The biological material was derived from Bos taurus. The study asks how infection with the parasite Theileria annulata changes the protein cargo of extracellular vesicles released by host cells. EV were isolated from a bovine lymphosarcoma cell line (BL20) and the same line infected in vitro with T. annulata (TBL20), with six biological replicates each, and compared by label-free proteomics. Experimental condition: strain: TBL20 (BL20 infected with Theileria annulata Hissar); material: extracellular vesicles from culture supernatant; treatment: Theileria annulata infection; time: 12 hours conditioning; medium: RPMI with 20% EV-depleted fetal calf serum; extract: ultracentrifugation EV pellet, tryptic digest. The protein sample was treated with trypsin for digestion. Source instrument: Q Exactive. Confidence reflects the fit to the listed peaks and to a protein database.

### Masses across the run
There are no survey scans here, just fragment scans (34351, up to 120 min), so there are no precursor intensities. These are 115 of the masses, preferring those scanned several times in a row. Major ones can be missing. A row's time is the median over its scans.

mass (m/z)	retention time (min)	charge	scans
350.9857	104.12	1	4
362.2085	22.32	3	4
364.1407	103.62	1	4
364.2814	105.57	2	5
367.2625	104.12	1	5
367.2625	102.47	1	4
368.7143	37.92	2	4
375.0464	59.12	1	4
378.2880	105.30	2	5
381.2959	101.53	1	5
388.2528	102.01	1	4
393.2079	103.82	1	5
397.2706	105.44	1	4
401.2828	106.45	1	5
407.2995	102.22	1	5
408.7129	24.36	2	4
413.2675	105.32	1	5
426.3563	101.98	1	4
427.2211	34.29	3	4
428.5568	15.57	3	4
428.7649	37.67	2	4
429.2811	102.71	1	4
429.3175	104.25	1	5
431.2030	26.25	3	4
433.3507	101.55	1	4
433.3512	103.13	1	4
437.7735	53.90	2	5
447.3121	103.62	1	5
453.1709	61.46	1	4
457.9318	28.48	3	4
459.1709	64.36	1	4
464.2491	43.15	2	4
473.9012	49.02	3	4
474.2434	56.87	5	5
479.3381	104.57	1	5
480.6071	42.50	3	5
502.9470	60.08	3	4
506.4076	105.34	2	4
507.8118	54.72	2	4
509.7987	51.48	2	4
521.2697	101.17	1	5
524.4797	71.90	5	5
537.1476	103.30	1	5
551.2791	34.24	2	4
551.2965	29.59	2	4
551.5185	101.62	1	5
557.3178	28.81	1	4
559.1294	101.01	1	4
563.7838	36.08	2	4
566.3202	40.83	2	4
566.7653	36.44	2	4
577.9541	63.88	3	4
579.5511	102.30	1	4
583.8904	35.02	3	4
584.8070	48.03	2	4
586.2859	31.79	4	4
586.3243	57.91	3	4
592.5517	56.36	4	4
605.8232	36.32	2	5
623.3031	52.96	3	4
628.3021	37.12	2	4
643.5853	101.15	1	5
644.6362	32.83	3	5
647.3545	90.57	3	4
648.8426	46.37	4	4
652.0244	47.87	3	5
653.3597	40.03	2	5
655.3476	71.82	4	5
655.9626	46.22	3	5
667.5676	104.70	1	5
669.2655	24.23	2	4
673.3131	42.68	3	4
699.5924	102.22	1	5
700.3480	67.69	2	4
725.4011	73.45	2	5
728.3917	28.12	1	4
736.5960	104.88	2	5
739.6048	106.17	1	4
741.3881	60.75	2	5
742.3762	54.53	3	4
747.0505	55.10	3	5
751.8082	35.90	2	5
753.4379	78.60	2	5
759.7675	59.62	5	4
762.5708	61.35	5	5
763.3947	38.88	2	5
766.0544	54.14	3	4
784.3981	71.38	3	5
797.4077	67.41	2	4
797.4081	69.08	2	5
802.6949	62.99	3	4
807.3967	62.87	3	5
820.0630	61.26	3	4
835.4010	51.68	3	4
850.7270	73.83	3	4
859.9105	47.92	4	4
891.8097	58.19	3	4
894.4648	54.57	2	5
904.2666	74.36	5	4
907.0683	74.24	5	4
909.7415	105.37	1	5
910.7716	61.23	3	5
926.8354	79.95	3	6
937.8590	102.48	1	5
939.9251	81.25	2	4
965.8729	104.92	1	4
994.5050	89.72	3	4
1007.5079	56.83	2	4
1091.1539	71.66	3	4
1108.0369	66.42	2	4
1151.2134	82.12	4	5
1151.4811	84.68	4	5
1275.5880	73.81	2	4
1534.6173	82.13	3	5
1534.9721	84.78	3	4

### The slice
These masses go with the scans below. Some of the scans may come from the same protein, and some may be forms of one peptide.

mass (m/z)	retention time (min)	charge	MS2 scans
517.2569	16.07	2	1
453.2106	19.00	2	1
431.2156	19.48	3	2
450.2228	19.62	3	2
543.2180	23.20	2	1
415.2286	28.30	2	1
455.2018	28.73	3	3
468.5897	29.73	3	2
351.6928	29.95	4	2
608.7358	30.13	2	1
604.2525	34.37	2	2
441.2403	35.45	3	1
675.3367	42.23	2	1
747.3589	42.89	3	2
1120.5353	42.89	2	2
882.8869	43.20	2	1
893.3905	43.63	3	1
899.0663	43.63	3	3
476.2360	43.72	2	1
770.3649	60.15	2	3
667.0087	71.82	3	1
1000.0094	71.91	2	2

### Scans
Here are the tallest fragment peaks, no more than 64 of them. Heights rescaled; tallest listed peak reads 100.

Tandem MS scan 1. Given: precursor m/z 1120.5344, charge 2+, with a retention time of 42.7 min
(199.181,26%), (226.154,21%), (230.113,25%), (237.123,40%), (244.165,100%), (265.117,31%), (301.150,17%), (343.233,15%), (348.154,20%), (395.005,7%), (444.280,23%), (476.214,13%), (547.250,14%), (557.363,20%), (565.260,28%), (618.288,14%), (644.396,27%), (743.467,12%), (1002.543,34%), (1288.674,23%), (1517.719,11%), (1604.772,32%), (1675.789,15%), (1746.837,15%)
Identified fragments: {"244.165": "y2", "343.233": "y3", "444.280": "y4", "557.363": "y5", "644.396": "y6", "743.467": "y7", "1002.543": "y10", "1288.674": "y13", "1604.772": "y16", "1746.837": "y18", "265.117": "b2", "565.260": "b5", "226.154": "y2-H2O", "348.154": "b3-H2O", "476.214": "b4-H2O", "547.250": "b5-H2O", "618.288": "b6-H2O", "237.123": "a2", "230.113": "int(TQ)", "301.150": "int(TQA)"}
Putative IDs:
- TYTQAASNDSAQGSDVSLTVPK [firm, 99%]

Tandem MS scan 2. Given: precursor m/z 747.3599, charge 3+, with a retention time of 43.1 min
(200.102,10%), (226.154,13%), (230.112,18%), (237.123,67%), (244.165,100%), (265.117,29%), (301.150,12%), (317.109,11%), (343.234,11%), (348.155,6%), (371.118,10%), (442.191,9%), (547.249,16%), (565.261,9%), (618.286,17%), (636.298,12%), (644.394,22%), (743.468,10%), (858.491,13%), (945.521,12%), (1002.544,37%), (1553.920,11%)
Same neutral mass as scan 1, at another charge and at about the same time. Shared peaks include that scan's b2, b5, y2, y3, y6, y7 and y10.
Identified fragments: {"244.165": "y2", "343.234": "y3", "644.394": "y6", "743.468": "y7", "858.491": "y8", "945.521": "y9", "1002.544": "y10", "265.117": "b2", "565.261": "b5", "636.298": "b6", "226.154": "y2-H2O", "348.155": "b3-H2O", "547.249": "b5-H2O", "618.286": "b6-H2O", "237.123": "a2", "200.102": "int(QA)", "230.112": "int(TQ)", "301.150": "int(TQA)", "317.109": "int(SND)"}
Putative IDs:
- TYTQAASNDSAQGSDVSLTVPK [good, 90%]

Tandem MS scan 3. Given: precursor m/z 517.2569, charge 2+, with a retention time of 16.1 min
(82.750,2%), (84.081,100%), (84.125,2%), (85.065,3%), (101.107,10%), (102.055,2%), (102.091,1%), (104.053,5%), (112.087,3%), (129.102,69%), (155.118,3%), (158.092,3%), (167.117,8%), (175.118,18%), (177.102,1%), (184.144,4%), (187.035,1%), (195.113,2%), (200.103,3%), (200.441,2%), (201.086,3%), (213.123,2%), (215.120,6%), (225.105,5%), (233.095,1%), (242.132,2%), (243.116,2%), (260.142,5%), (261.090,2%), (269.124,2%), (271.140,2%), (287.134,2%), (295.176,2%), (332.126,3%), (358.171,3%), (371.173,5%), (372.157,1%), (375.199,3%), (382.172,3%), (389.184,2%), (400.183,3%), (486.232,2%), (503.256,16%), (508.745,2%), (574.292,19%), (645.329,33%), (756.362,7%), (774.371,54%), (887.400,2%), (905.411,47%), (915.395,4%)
Identified fragments: {"175.118": "y1", "375.199": "y3", "503.256": "y5", "574.292": "y6", "645.329": "y7", "774.371": "y8", "905.411": "y9", "260.142": "b2", "389.184": "b3", "158.092": "y1-NH3", "287.134": "y2-NH3", "358.171": "y3-NH3", "486.232": "y5-NH3", "756.362": "y8-H2O", "887.400": "y9-H2O", "242.132": "b2-H2O", "243.116": "b2-NH3", "371.173": "b3-H2O", "372.157": "b3-NH3", "101.107": "a1", "508.745": "parent-NH3²⁺", "200.103": "int(AAG)", "201.086": "int(EA)", "233.095": "int(ME-CO)", "261.090": "int(ME)", "271.140": "int(AAGA)", "332.126": "int(MEA)", "84.081": "K-NH3 immonium", "102.055": "E immonium", "104.053": "M immonium", "112.087": "R-NH3 immonium"}
Putative IDs:
- KMEAAGAAER [firm, 99%]

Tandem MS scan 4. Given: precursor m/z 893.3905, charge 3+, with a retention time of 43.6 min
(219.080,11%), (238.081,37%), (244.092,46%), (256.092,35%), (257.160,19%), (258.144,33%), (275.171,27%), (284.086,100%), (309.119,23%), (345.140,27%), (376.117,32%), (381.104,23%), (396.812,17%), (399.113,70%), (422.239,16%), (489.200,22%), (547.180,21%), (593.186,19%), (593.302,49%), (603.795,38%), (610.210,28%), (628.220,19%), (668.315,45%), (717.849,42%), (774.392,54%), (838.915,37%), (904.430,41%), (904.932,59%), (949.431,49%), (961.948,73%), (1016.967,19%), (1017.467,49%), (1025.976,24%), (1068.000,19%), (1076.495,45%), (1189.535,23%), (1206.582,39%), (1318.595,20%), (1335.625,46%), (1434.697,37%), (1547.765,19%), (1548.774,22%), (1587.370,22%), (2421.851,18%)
Identified fragments: {"275.171": "y2", "422.239": "y3", "593.302": "y5", "949.431": "y9", "1206.582": "y11", "603.795": "y11²⁺", "1335.625": "y12", "668.315": "y12²⁺", "1434.697": "y13", "717.849": "y13²⁺", "1547.765": "y14", "774.392": "y14²⁺", "838.915": "y15²⁺", "904.430": "y16²⁺", "961.948": "y17²⁺", "1025.976": "y18²⁺", "1076.495": "y19²⁺", "284.086": "b3", "399.113": "b4", "628.220": "b6", "257.160": "y2-H2O", "258.144": "y2-NH3", "1318.595": "y12-NH3", "1016.967": "y18-H2O²⁺", "1017.467": "y18-NH3²⁺", "1189.535": "y21-NH3²⁺", "381.104": "b4-H2O", "610.210": "b6-H2O", "256.092": "a3", "244.092": "int(DQ)", "345.140": "int(DQT)", "376.117": "int(DME)", "489.200": "int(DMEL)", "904.932": "y16²⁺ iso1", "1548.774": "y14 iso1"}
Putative IDs:
- N[-17.0265]GEDQTQDMELVETRPSGDGNFQK [fair, 70%]
- anything else [speculative, 30%]

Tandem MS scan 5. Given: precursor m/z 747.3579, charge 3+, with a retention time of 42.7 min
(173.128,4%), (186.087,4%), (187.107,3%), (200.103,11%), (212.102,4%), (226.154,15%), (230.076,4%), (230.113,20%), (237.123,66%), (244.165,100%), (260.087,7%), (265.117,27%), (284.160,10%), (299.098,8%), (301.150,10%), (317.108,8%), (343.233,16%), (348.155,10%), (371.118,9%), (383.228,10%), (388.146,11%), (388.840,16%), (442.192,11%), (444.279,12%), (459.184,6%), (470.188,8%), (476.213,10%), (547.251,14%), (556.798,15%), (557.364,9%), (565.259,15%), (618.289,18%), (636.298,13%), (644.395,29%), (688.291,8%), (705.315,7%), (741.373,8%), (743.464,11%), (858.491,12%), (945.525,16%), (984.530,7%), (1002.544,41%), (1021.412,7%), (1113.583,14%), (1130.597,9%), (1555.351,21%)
The same neutral mass as scan 1, at another charge and at about the same time. Recurring here: scan 1's b5, y2, y3, y4, y5, y6, y7 and y10.
Identified fragments: {"244.165": "y2", "343.233": "y3", "444.279": "y4", "557.364": "y5", "644.395": "y6", "743.464": "y7", "858.491": "y8", "945.525": "y9", "1002.544": "y10", "1130.597": "y11", "265.117": "b2", "565.259": "b5", "636.298": "b6", "226.154": "y2-H2O", "984.530": "y10-H2O", "1113.583": "y11-NH3", "556.798": "y11-H2O²⁺", "348.155": "b3-H2O", "476.213": "b4-H2O", "547.251": "b5-H2O", "618.289": "b6-H2O", "705.315": "b7-H2O", "1021.412": "b10-H2O", "237.123": "a2", "186.087": "int(QG)", "187.107": "int(VS)", "200.103": "int(QA)", "212.102": "int(TQ-H2O)", "230.076": "int(ND)", "230.113": "int(TQ)", "260.087": "int(GSD)", "299.098": "int(SND-H2O)", "301.150": "int(TQA)", "317.108": "int(SND)", "388.146": "int(ASND)"}
Putative IDs:
- TYTQAASNDSAQGSDVSLTVPK [firm, 99%]

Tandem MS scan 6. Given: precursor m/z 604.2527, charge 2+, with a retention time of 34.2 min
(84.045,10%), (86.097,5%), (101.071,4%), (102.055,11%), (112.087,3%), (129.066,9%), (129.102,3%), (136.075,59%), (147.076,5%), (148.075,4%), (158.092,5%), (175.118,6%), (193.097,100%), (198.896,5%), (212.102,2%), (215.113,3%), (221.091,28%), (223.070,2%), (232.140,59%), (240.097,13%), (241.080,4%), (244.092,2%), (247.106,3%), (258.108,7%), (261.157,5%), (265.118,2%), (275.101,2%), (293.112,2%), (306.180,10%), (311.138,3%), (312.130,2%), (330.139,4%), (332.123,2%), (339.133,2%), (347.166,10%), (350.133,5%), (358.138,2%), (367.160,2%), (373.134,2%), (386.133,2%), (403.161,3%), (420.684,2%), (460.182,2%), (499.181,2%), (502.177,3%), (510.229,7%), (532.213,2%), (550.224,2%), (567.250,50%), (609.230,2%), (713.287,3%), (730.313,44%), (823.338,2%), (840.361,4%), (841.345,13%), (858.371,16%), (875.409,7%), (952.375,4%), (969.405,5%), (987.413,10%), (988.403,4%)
Identified fragments: {"175.118": "y1", "232.140": "y2", "347.166": "y3", "510.229": "y4", "567.250": "y5", "730.313": "y6", "858.371": "y7", "987.413": "y8", "221.091": "b2", "350.133": "b3", "158.092": "y1-NH3", "215.113": "y2-NH3", "330.139": "y3-NH3", "550.224": "y5-NH3", "713.287": "y6-NH3", "840.361": "y7-H2O", "841.345": "y7-NH3", "420.684": "y7-H2O²⁺", "969.405": "y8-H2O", "332.123": "b3-H2O", "460.182": "b4-H2O", "193.097": "a2", "240.097": "int(EQ-H2O)", "258.108": "int(EQ)", "265.118": "int(YE-CO)", "275.101": "int(YE-H2O)", "293.112": "int(YE)", "499.181": "int(YGYD)", "84.045": "E-H2O immonium", "101.071": "Q immonium", "102.055": "E immonium", "112.087": "R-NH3 immonium", "136.075": "Y immonium"}
Putative IDs:
- GYEQYGYDGR [firm, 99%]

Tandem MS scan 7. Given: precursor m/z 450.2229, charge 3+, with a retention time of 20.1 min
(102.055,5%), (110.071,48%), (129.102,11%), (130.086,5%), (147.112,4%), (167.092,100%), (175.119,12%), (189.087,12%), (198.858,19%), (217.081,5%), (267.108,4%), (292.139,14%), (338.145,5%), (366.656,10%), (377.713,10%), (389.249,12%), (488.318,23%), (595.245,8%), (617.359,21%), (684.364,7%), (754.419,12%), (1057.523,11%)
Identified fragments: {"175.119": "y1", "389.249": "y3", "488.318": "y4", "617.359": "y5", "754.419": "y6", "377.713": "y6²⁺", "1057.523": "y9", "292.139": "b2", "595.245": "b5", "366.656": "b6²⁺", "167.092": "a1", "189.087": "int(SE-CO)", "217.081": "int(SE)", "267.108": "int(EH)", "102.055": "E immonium", "110.071": "H immonium"}
Putative IDs:
- H[+57.0215]PSSEHEVTLR [speculative, 35%]
- [+57.0215]-HPSSEHEVTLR [speculative, 35%]
- anything else [speculative, 30%]
Too few site-determining ions to place the modification firmly.

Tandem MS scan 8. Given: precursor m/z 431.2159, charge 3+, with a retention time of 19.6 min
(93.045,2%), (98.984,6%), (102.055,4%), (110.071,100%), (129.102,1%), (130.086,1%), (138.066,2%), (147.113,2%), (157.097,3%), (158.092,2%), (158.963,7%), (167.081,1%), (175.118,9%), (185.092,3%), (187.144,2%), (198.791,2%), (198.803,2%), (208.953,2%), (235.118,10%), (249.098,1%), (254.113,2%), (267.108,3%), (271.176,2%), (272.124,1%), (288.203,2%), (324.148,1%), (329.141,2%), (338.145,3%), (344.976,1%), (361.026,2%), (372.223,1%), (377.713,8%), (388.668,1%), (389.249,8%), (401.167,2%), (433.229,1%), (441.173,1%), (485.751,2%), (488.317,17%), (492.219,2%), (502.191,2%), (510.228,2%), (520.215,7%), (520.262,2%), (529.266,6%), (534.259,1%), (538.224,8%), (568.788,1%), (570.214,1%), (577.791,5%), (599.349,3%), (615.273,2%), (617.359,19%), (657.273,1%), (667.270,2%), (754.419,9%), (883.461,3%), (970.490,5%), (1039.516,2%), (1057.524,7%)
Identified fragments: {"175.118": "y1", "288.203": "y2", "389.249": "y3", "488.317": "y4", "617.359": "y5", "754.419": "y6", "377.713": "y6²⁺", "883.461": "y7", "970.490": "y8", "485.751": "y8²⁺", "1057.524": "y9", "529.266": "y9²⁺", "577.791": "y10²⁺", "235.118": "b2", "538.224": "b5", "338.145": "b6²⁺", "158.092": "y1-NH3", "271.176": "y2-NH3", "372.223": "y3-NH3", "599.349": "y5-H2O", "433.229": "y7-H2O²⁺", "1039.516": "y9-H2O", "520.262": "y9-H2O²⁺", "568.788": "y10-H2O²⁺", "520.215": "b5-H2O", "657.273": "b6-H2O", "329.141": "b6-H2O²⁺", "510.228": "a5", "157.097": "int(PS-CO)", "167.081": "int(PS-H2O)", "185.092": "int(PS)", "249.098": "int(EH-H2O)", "254.113": "int(PSS-H2O)", "267.108": "int(EH)", "272.124": "int(PSS)", "401.167": "int(PSSE)", "441.173": "int(SSEH)", "667.270": "int(PSSEHE)", "102.055": "E immonium", "110.071": "H immonium"}
Putative IDs:
- HPSSEHEVTLR [firm, 99%]

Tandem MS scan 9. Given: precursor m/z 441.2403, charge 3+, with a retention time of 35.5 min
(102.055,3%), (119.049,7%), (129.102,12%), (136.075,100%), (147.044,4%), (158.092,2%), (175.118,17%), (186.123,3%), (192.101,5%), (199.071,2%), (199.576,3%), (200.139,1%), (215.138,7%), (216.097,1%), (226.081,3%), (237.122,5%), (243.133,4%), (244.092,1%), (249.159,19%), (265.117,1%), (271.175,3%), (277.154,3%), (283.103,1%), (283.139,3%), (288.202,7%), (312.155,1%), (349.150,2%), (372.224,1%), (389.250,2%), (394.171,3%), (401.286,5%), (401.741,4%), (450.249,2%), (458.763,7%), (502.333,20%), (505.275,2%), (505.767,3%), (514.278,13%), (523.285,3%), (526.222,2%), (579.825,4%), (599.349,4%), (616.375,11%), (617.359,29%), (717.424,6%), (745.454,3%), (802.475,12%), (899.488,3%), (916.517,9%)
Identified fragments: {"175.118": "y1", "288.202": "y2", "401.286": "y3", "502.333": "y4", "617.359": "y5", "745.454": "y6", "802.475": "y7", "401.741": "y7²⁺", "916.517": "y8", "458.763": "y8²⁺", "523.285": "y9²⁺", "579.825": "y10²⁺", "277.154": "b2", "158.092": "y1-NH3", "271.175": "y2-NH3", "599.349": "y5-H2O", "899.488": "y8-NH3", "450.249": "y8-NH3²⁺", "514.278": "y9-H2O²⁺", "249.159": "a2", "186.123": "int(GK)", "215.138": "int(TL)", "216.097": "int(EN-CO)", "226.081": "int(EN-H2O)", "243.133": "int(LE)", "244.092": "int(EN)", "102.055": "E immonium", "136.075": "Y immonium"}
Putative IDs:
- YLENGKDTLLR [firm, 99%]

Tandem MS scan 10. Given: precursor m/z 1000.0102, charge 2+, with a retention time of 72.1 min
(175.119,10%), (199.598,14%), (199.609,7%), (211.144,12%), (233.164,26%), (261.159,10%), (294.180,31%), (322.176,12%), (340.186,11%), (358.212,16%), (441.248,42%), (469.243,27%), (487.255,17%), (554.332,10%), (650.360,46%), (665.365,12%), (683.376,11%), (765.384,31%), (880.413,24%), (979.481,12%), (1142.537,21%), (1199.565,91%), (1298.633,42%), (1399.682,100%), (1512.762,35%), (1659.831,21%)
Identified fragments: {"175.119": "y1", "650.360": "y5", "765.384": "y6", "880.413": "y7", "979.481": "y8", "1142.537": "y9", "1199.565": "y10", "1298.633": "y11", "1399.682": "y12", "1512.762": "y13", "1659.831": "y14", "340.186": "b3", "487.255": "b4", "322.176": "b3-H2O", "469.243": "b4-H2O", "683.376": "b6-H2O", "211.144": "int(PL)", "233.164": "int(LF-CO)", "261.159": "int(LF)", "358.212": "int(PLF)"}
Putative IDs:
- EPLFITVGYVDDTQFVR [firm, 99%]

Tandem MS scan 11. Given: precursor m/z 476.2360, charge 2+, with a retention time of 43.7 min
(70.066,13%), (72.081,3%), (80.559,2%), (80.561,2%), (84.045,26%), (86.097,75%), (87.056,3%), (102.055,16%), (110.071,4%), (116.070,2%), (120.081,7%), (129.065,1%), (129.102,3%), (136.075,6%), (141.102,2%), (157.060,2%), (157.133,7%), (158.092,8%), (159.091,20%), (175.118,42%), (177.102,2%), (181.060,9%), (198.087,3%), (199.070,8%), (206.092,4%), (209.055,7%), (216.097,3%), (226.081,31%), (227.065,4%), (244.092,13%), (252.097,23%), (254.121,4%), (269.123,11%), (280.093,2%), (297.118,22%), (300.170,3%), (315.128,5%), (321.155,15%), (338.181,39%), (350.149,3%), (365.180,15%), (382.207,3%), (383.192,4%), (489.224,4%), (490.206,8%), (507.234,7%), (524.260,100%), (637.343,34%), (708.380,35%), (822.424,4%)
Identified fragments: {"175.118": "y1", "338.181": "y2", "524.260": "y3", "637.343": "y4", "708.380": "y5", "822.424": "y6", "244.092": "b2", "315.128": "b3", "158.092": "y1-NH3", "321.155": "y2-NH3", "507.234": "y3-NH3", "226.081": "b2-H2O", "227.065": "b2-NH3", "297.118": "b3-H2O", "102.055": "a1", "216.097": "a2", "300.170": "int(LW)", "350.149": "int(WY)", "84.045": "E-H2O immonium", "86.097": "L/I immonium", "87.056": "N immonium", "136.075": "Y immonium", "159.091": "W immonium"}
Putative IDs:
- ENALWYR [firm, 99%]

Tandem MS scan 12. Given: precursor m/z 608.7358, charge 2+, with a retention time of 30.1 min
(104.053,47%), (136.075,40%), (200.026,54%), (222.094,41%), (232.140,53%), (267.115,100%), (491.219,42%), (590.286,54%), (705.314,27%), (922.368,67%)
Identified fragments: {"232.140": "y2", "491.219": "y5", "590.286": "y6", "705.314": "y7", "922.368": "y9", "267.115": "a2", "104.053": "M immonium", "136.075": "Y immonium"}
Putative IDs:
- MYGC[+57.0215]DVGSDGR [firm, 99%]

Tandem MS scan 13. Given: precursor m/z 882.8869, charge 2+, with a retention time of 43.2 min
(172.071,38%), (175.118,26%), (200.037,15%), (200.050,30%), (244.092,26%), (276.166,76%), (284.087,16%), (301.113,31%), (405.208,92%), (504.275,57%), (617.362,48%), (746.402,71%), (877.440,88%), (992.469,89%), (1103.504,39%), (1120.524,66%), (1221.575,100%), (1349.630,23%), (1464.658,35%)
Identified fragments: {"175.118": "y1", "276.166": "y2", "405.208": "y3", "504.275": "y4", "617.362": "y5", "746.402": "y6", "877.440": "y7", "992.469": "y8", "1120.524": "y9", "1221.575": "y10", "1349.630": "y11", "1464.658": "y12", "172.071": "b2", "301.113": "b3", "1103.504": "y9-NH3", "284.087": "b3-NH3", "244.092": "int(DQ)"}
Putative IDs:
- NGEDQTQDMELVETR [firm, 99%]

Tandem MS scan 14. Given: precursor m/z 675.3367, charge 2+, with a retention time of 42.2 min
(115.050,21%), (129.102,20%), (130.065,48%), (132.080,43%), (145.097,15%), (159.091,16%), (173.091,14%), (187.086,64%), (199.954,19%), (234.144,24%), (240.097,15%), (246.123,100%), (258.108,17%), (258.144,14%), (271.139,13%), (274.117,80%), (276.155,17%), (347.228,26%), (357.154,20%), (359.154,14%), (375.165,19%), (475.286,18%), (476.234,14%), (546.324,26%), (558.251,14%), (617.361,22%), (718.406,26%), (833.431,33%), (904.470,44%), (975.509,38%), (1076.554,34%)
Identified fragments: {"234.144": "y2", "347.228": "y3", "475.286": "y4", "546.324": "y5", "617.361": "y6", "718.406": "y7", "833.431": "y8", "904.470": "y9", "975.509": "y10", "1076.554": "y11", "274.117": "b2", "375.165": "b3", "129.102": "y1-H2O", "357.154": "b3-H2O", "246.123": "a2", "145.097": "int(TA-CO)", "173.091": "int(TA)", "258.108": "int(AAD)", "271.139": "int(AAQ)", "359.154": "int(TAAD)", "159.091": "W immonium"}
Putative IDs:
- SWTAADTAAQISK [good, 95%]

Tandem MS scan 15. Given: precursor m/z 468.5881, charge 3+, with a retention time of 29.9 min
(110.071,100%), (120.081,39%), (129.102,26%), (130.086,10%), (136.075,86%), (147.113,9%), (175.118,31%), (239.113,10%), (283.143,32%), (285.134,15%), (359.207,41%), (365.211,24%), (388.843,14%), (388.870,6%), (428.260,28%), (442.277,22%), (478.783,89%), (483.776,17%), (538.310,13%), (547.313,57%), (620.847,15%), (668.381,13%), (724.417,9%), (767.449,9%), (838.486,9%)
Identified fragments: {"175.118": "y1", "442.277": "y4", "428.260": "y8²⁺", "478.783": "y9²⁺", "547.313": "y10²⁺", "365.211": "y10³⁺", "620.847": "y11²⁺", "668.381": "y6-NH3", "767.449": "y7-NH3", "838.486": "y8-NH3", "538.310": "y10-H2O²⁺", "283.143": "a2", "239.113": "int(HT)", "285.134": "int(FH)", "110.071": "H immonium", "120.081": "F immonium", "136.075": "Y immonium"}
Putative IDs:
- YFHTAVSRPGLR [firm, 99%]

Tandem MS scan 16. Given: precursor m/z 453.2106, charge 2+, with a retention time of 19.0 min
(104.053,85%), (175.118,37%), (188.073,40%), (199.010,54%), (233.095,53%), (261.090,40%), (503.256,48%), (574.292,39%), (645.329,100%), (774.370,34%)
Compared with scan 3, the neutral mass is about 128.09 Da lighter. Recurring here: that scan's y1, y5, y6, y7 and y8. Shifted by that mass: scan 3's b3 to 261.090 (b2 here).
Identified fragments: {"175.118": "y1", "503.256": "y5", "574.292": "y6", "645.329": "y7", "774.370": "y8", "261.090": "b2", "233.095": "a2", "104.053": "M immonium"}
Putative IDs:
- MEAAGAAER [good, 95%]

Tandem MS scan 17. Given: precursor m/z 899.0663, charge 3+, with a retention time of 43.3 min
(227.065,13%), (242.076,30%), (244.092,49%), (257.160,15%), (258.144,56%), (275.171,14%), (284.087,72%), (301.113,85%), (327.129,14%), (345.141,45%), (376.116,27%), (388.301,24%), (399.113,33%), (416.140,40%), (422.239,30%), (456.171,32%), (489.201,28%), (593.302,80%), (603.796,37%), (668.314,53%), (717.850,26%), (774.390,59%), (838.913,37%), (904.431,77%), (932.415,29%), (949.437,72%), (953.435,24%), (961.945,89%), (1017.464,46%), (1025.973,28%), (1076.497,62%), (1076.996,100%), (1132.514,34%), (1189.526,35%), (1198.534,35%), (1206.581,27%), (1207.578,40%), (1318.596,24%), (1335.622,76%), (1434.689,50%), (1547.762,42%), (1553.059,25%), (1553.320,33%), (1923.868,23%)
Compared with scan 13, this peptide measures about 930.42 Da heavier. Recurring here: that scan's b3. Shifted by that mass: that scan's y2 to 1206.581 (y11 here), y3 to 1335.622 (y12 here), y4 to 1434.689 (y13 here), y5 to 1547.762 (y14 here).
Identified fragments: {"275.171": "y2", "422.239": "y3", "593.302": "y5", "949.437": "y9", "1206.581": "y11", "603.796": "y11²⁺", "1335.622": "y12", "668.314": "y12²⁺", "1434.689": "y13", "717.850": "y13²⁺", "1547.762": "y14", "774.390": "y14²⁺", "838.913": "y15²⁺", "904.431": "y16²⁺", "961.945": "y17²⁺", "1025.973": "y18²⁺", "1076.497": "y19²⁺", "301.113": "b3", "416.140": "b4", "257.160": "y2-H2O", "258.144": "y2-NH3", "932.415": "y9-NH3", "1318.596": "y12-NH3", "953.435": "y17-NH3²⁺", "1017.464": "y18-NH3²⁺", "1189.526": "y21-NH3²⁺", "284.087": "b3-NH3", "399.113": "b4-NH3", "244.092": "int(DQ)", "327.129": "int(DQT-H2O)", "345.141": "int(DQT)", "376.116": "int(DME)", "489.201": "int(DMEL)", "1076.996": "y19²⁺ iso1"}
Putative IDs:
- NGEDQTQDMELVETRPSGDGNFQK [good, 95%]

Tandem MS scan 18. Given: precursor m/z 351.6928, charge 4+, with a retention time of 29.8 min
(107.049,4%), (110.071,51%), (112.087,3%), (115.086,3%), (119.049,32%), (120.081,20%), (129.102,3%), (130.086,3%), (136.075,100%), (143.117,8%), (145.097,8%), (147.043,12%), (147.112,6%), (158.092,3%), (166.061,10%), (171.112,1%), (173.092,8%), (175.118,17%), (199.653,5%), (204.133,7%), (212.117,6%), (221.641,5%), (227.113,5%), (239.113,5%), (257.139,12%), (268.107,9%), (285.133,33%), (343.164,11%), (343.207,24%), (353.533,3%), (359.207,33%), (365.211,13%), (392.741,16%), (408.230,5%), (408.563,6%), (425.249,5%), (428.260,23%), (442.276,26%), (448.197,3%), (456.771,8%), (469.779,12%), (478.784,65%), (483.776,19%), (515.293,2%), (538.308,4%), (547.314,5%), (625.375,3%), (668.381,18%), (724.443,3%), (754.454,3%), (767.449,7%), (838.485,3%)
The same neutral mass as scan 15, at another charge and at about the same time. Recurring here: that scan's y1, y4, y8²⁺, y9²⁺, y10²⁺ and y10³⁺.
Identified fragments: {"175.118": "y1", "442.276": "y4", "221.641": "y4²⁺", "343.207": "y6²⁺", "392.741": "y7²⁺", "428.260": "y8²⁺", "478.784": "y9²⁺", "547.314": "y10²⁺", "365.211": "y10³⁺", "448.197": "b3", "158.092": "y1-NH3", "425.249": "y4-NH3", "668.381": "y6-NH3", "767.449": "y7-NH3", "838.485": "y8-NH3", "469.779": "y9-H2O²⁺", "538.308": "y10-H2O²⁺", "143.117": "int(AV-CO)", "145.097": "int(TA-CO)", "171.112": "int(AV)", "173.092": "int(TA)", "239.113": "int(HT)", "257.139": "int(FH-CO)", "285.133": "int(FH)", "110.071": "H immonium", "112.087": "R-NH3 immonium", "120.081": "F immonium", "136.075": "Y immonium"}
Putative IDs:
- YFHTAVSRPGLR [firm, 99%]

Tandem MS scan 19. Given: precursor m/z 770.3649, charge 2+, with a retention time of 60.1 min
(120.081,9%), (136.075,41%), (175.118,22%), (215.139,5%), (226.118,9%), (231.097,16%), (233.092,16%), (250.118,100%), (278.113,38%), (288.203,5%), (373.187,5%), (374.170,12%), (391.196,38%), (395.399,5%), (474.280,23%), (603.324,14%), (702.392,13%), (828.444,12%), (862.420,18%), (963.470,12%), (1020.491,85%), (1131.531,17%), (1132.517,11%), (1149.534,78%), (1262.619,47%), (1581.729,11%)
Identified fragments: {"175.118": "y1", "288.203": "y2", "474.280": "y3", "603.324": "y4", "702.392": "y5", "862.420": "y6", "963.470": "y7", "1020.491": "y8", "1149.534": "y9", "1262.619": "y10", "278.113": "b2", "391.196": "b3", "1131.531": "y9-H2O", "1132.517": "y9-NH3", "373.187": "b3-H2O", "374.170": "b3-NH3", "250.118": "a2", "136.075": "Y immonium"}
Putative IDs:
- NYLEGTC[+57.0215]VEWLR [firm, 99%]

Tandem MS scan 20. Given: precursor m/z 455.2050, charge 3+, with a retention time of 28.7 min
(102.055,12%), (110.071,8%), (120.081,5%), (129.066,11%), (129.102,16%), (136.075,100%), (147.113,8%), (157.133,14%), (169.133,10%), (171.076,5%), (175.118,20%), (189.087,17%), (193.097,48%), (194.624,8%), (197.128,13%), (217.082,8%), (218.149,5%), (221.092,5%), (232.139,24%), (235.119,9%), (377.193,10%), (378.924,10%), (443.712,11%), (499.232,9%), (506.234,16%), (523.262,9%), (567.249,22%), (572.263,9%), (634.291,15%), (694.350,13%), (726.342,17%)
Relative to scan 6, the neutral mass is about 156.10 Da heavier. Shared peaks include scan 6's y1, y2 and y5. Shifted by that mass: scan 6's b2 to 377.193 (b3 here), b3 to 506.234 (b4 here).
Identified fragments: {"175.118": "y1", "232.139": "y2", "567.249": "y5", "377.193": "b3", "506.234": "b4", "634.291": "b5", "193.097": "int(GY-CO)", "221.092": "int(GY)", "102.055": "E immonium", "136.075": "Y immonium"}
Putative IDs:
- RGYEQYGYDGR [firm, 99%]

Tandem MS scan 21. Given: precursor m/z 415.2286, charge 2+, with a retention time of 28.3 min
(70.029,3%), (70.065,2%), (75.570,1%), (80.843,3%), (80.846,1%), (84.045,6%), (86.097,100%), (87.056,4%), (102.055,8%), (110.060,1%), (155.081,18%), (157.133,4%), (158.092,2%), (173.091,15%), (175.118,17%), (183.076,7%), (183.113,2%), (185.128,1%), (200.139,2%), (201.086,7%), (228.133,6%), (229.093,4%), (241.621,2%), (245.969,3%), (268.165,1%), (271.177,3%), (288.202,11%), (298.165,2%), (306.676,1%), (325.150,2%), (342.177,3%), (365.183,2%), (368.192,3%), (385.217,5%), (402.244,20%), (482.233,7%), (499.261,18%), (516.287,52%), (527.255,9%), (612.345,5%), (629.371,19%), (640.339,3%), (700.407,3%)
Identified fragments: {"175.118": "y1", "288.202": "y2", "402.244": "y3", "516.287": "y4", "629.371": "y5", "700.407": "y6", "201.086": "b2", "158.092": "y1-NH3", "271.177": "y2-NH3", "385.217": "y3-NH3", "499.261": "y4-NH3", "612.345": "y5-NH3", "306.676": "y5-NH3²⁺", "183.076": "b2-H2O", "102.055": "a1", "173.091": "a2", "157.133": "int(AL-CO)", "185.128": "int(AL)", "200.139": "int(LN-CO)", "228.133": "int(LN)", "229.093": "int(NN)", "342.177": "int(LNN)", "84.045": "E-H2O immonium", "86.097": "L/I immonium", "87.056": "N immonium"}
Putative IDs:
- EALNNLR [firm, 99%]

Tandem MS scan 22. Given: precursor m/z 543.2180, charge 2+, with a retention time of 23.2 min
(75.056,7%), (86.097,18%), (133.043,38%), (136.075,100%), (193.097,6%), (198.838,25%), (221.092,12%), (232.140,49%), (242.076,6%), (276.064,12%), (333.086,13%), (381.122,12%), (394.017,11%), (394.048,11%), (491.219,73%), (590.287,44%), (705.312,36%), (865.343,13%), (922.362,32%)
Against scan 12, this peptide measures about 131.04 Da lighter. Recurring here: that scan's y2, y5, y6, y7 and y9.
Identified fragments: {"232.140": "y2", "491.219": "y5", "590.287": "y6", "705.312": "y7", "865.343": "y8", "922.362": "y9", "221.092": "b2", "381.122": "b3", "193.097": "a2", "276.064": "int(C[+57.0215]D)", "333.086": "int(GC[+57.0215]D)", "133.043": "C(cam) immonium", "136.075": "Y immonium"}
Putative IDs:
- YGC[+57.0215]DVGSDGR [firm, 99%]

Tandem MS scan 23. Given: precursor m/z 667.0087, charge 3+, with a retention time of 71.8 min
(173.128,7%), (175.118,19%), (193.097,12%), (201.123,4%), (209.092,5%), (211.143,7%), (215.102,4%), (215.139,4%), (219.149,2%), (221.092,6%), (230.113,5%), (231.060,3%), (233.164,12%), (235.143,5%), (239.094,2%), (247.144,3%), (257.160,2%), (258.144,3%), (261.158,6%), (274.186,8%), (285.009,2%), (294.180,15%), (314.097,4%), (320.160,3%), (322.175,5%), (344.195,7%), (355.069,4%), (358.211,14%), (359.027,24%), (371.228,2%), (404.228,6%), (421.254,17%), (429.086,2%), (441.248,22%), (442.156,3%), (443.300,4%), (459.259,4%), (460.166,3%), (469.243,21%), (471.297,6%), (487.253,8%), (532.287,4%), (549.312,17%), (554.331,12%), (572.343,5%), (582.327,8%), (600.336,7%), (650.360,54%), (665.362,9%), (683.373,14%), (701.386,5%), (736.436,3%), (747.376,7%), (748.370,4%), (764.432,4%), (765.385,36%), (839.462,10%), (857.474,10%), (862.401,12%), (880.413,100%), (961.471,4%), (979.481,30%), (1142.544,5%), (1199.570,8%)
The same neutral mass as scan 10, in a different charge state and at about the same time. Recurring here: scan 10's b4, y1, y5, y6, y7, y8, y9 and y10.
Identified fragments: {"175.118": "y1", "274.186": "y2", "421.254": "y3", "549.312": "y4", "650.360": "y5", "765.385": "y6", "880.413": "y7", "979.481": "y8", "1142.544": "y9", "1199.570": "y10", "487.253": "b4", "600.336": "b5", "701.386": "b6", "857.474": "b8", "257.160": "y2-NH3", "404.228": "y3-NH3", "532.287": "y4-NH3", "747.376": "y6-H2O", "862.401": "y7-H2O", "961.471": "y8-H2O", "209.092": "b2-H2O", "322.175": "b3-H2O", "469.243": "b4-H2O", "582.327": "b5-H2O", "683.373": "b6-H2O", "839.462": "b8-H2O", "459.259": "a4", "572.343": "a5", "173.128": "int(TV-CO)", "193.097": "int(GY-CO)", "201.123": "int(TV)", "211.143": "int(PL)", "215.102": "int(VD)", "215.139": "int(IT)", "219.149": "int(FV-CO)", "221.092": "int(GY)", "230.113": "int(TQ)", "231.060": "int(DD)", "233.164": "int(LF-CO)", "247.144": "int(FV)", "258.144": "int(TVG)", "261.158": "int(LF)", "320.160": "int(VGY)", "358.211": "int(PLF)", "371.228": "int(ITVG)", "460.166": "int(DDTQ)", "471.297": "int(PLFI)"}
Putative IDs:
- EPLFITVGYVDDTQFVR [firm, 99%]

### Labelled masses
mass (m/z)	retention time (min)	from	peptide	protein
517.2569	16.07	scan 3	KMEAAGAAER	HD6
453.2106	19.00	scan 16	MEAAGAAER	HD6
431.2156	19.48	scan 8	HPSSEHEVTLR	HD6
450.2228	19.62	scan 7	H[+57.0215]PSSEHEVTLR (only a guess)	HD6, if the peptide is right
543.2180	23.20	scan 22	YGC[+57.0215]DVGSDGR	HD6
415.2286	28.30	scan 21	EALNNLR	HD6
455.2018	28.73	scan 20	RGYEQYGYDGR	HD6
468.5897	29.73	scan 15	YFHTAVSRPGLR	HD6
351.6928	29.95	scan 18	YFHTAVSRPGLR	HD6
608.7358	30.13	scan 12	MYGC[+57.0215]DVGSDGR	HD6
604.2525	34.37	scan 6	GYEQYGYDGR	HD6
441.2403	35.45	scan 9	YLENGKDTLLR	HD6
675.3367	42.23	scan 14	SWTAADTAAQISK	HD6
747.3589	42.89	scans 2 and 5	TYTQAASNDSAQGSDVSLTVPK	HD6
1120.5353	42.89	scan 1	TYTQAASNDSAQGSDVSLTVPK	HD6
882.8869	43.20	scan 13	NGEDQTQDMELVETR	HD6
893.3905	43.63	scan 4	N[-17.0265]GEDQTQDMELVETRPSGDGNFQK (uncertain)	HD6, if the peptide is right
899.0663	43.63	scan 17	NGEDQTQDMELVETRPSGDGNFQK	HD6
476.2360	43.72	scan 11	ENALWYR	HD6
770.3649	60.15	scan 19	NYLEGTC[+57.0215]VEWLR	HD6
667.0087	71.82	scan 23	EPLFITVGYVDDTQFVR	HD6
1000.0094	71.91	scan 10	EPLFITVGYVDDTQFVR	HD6

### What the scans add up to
- Scans 1, 2, 3, 5, 6, 8, 9, 10, 11, 12, 13, 14, 15, 16, 17, 18, 19, 20, 21, 22 and 23: 17 peptides of MHC class 1 (HD6, Q30291). These scans cover residues 28-56, 90-103, 119-129, 132-142, 153-165, 167-176, 179-190, 192-202, 213-223, 241-264 and 336-357 of its 358 residues. Scans 4 and 7 may belong here too.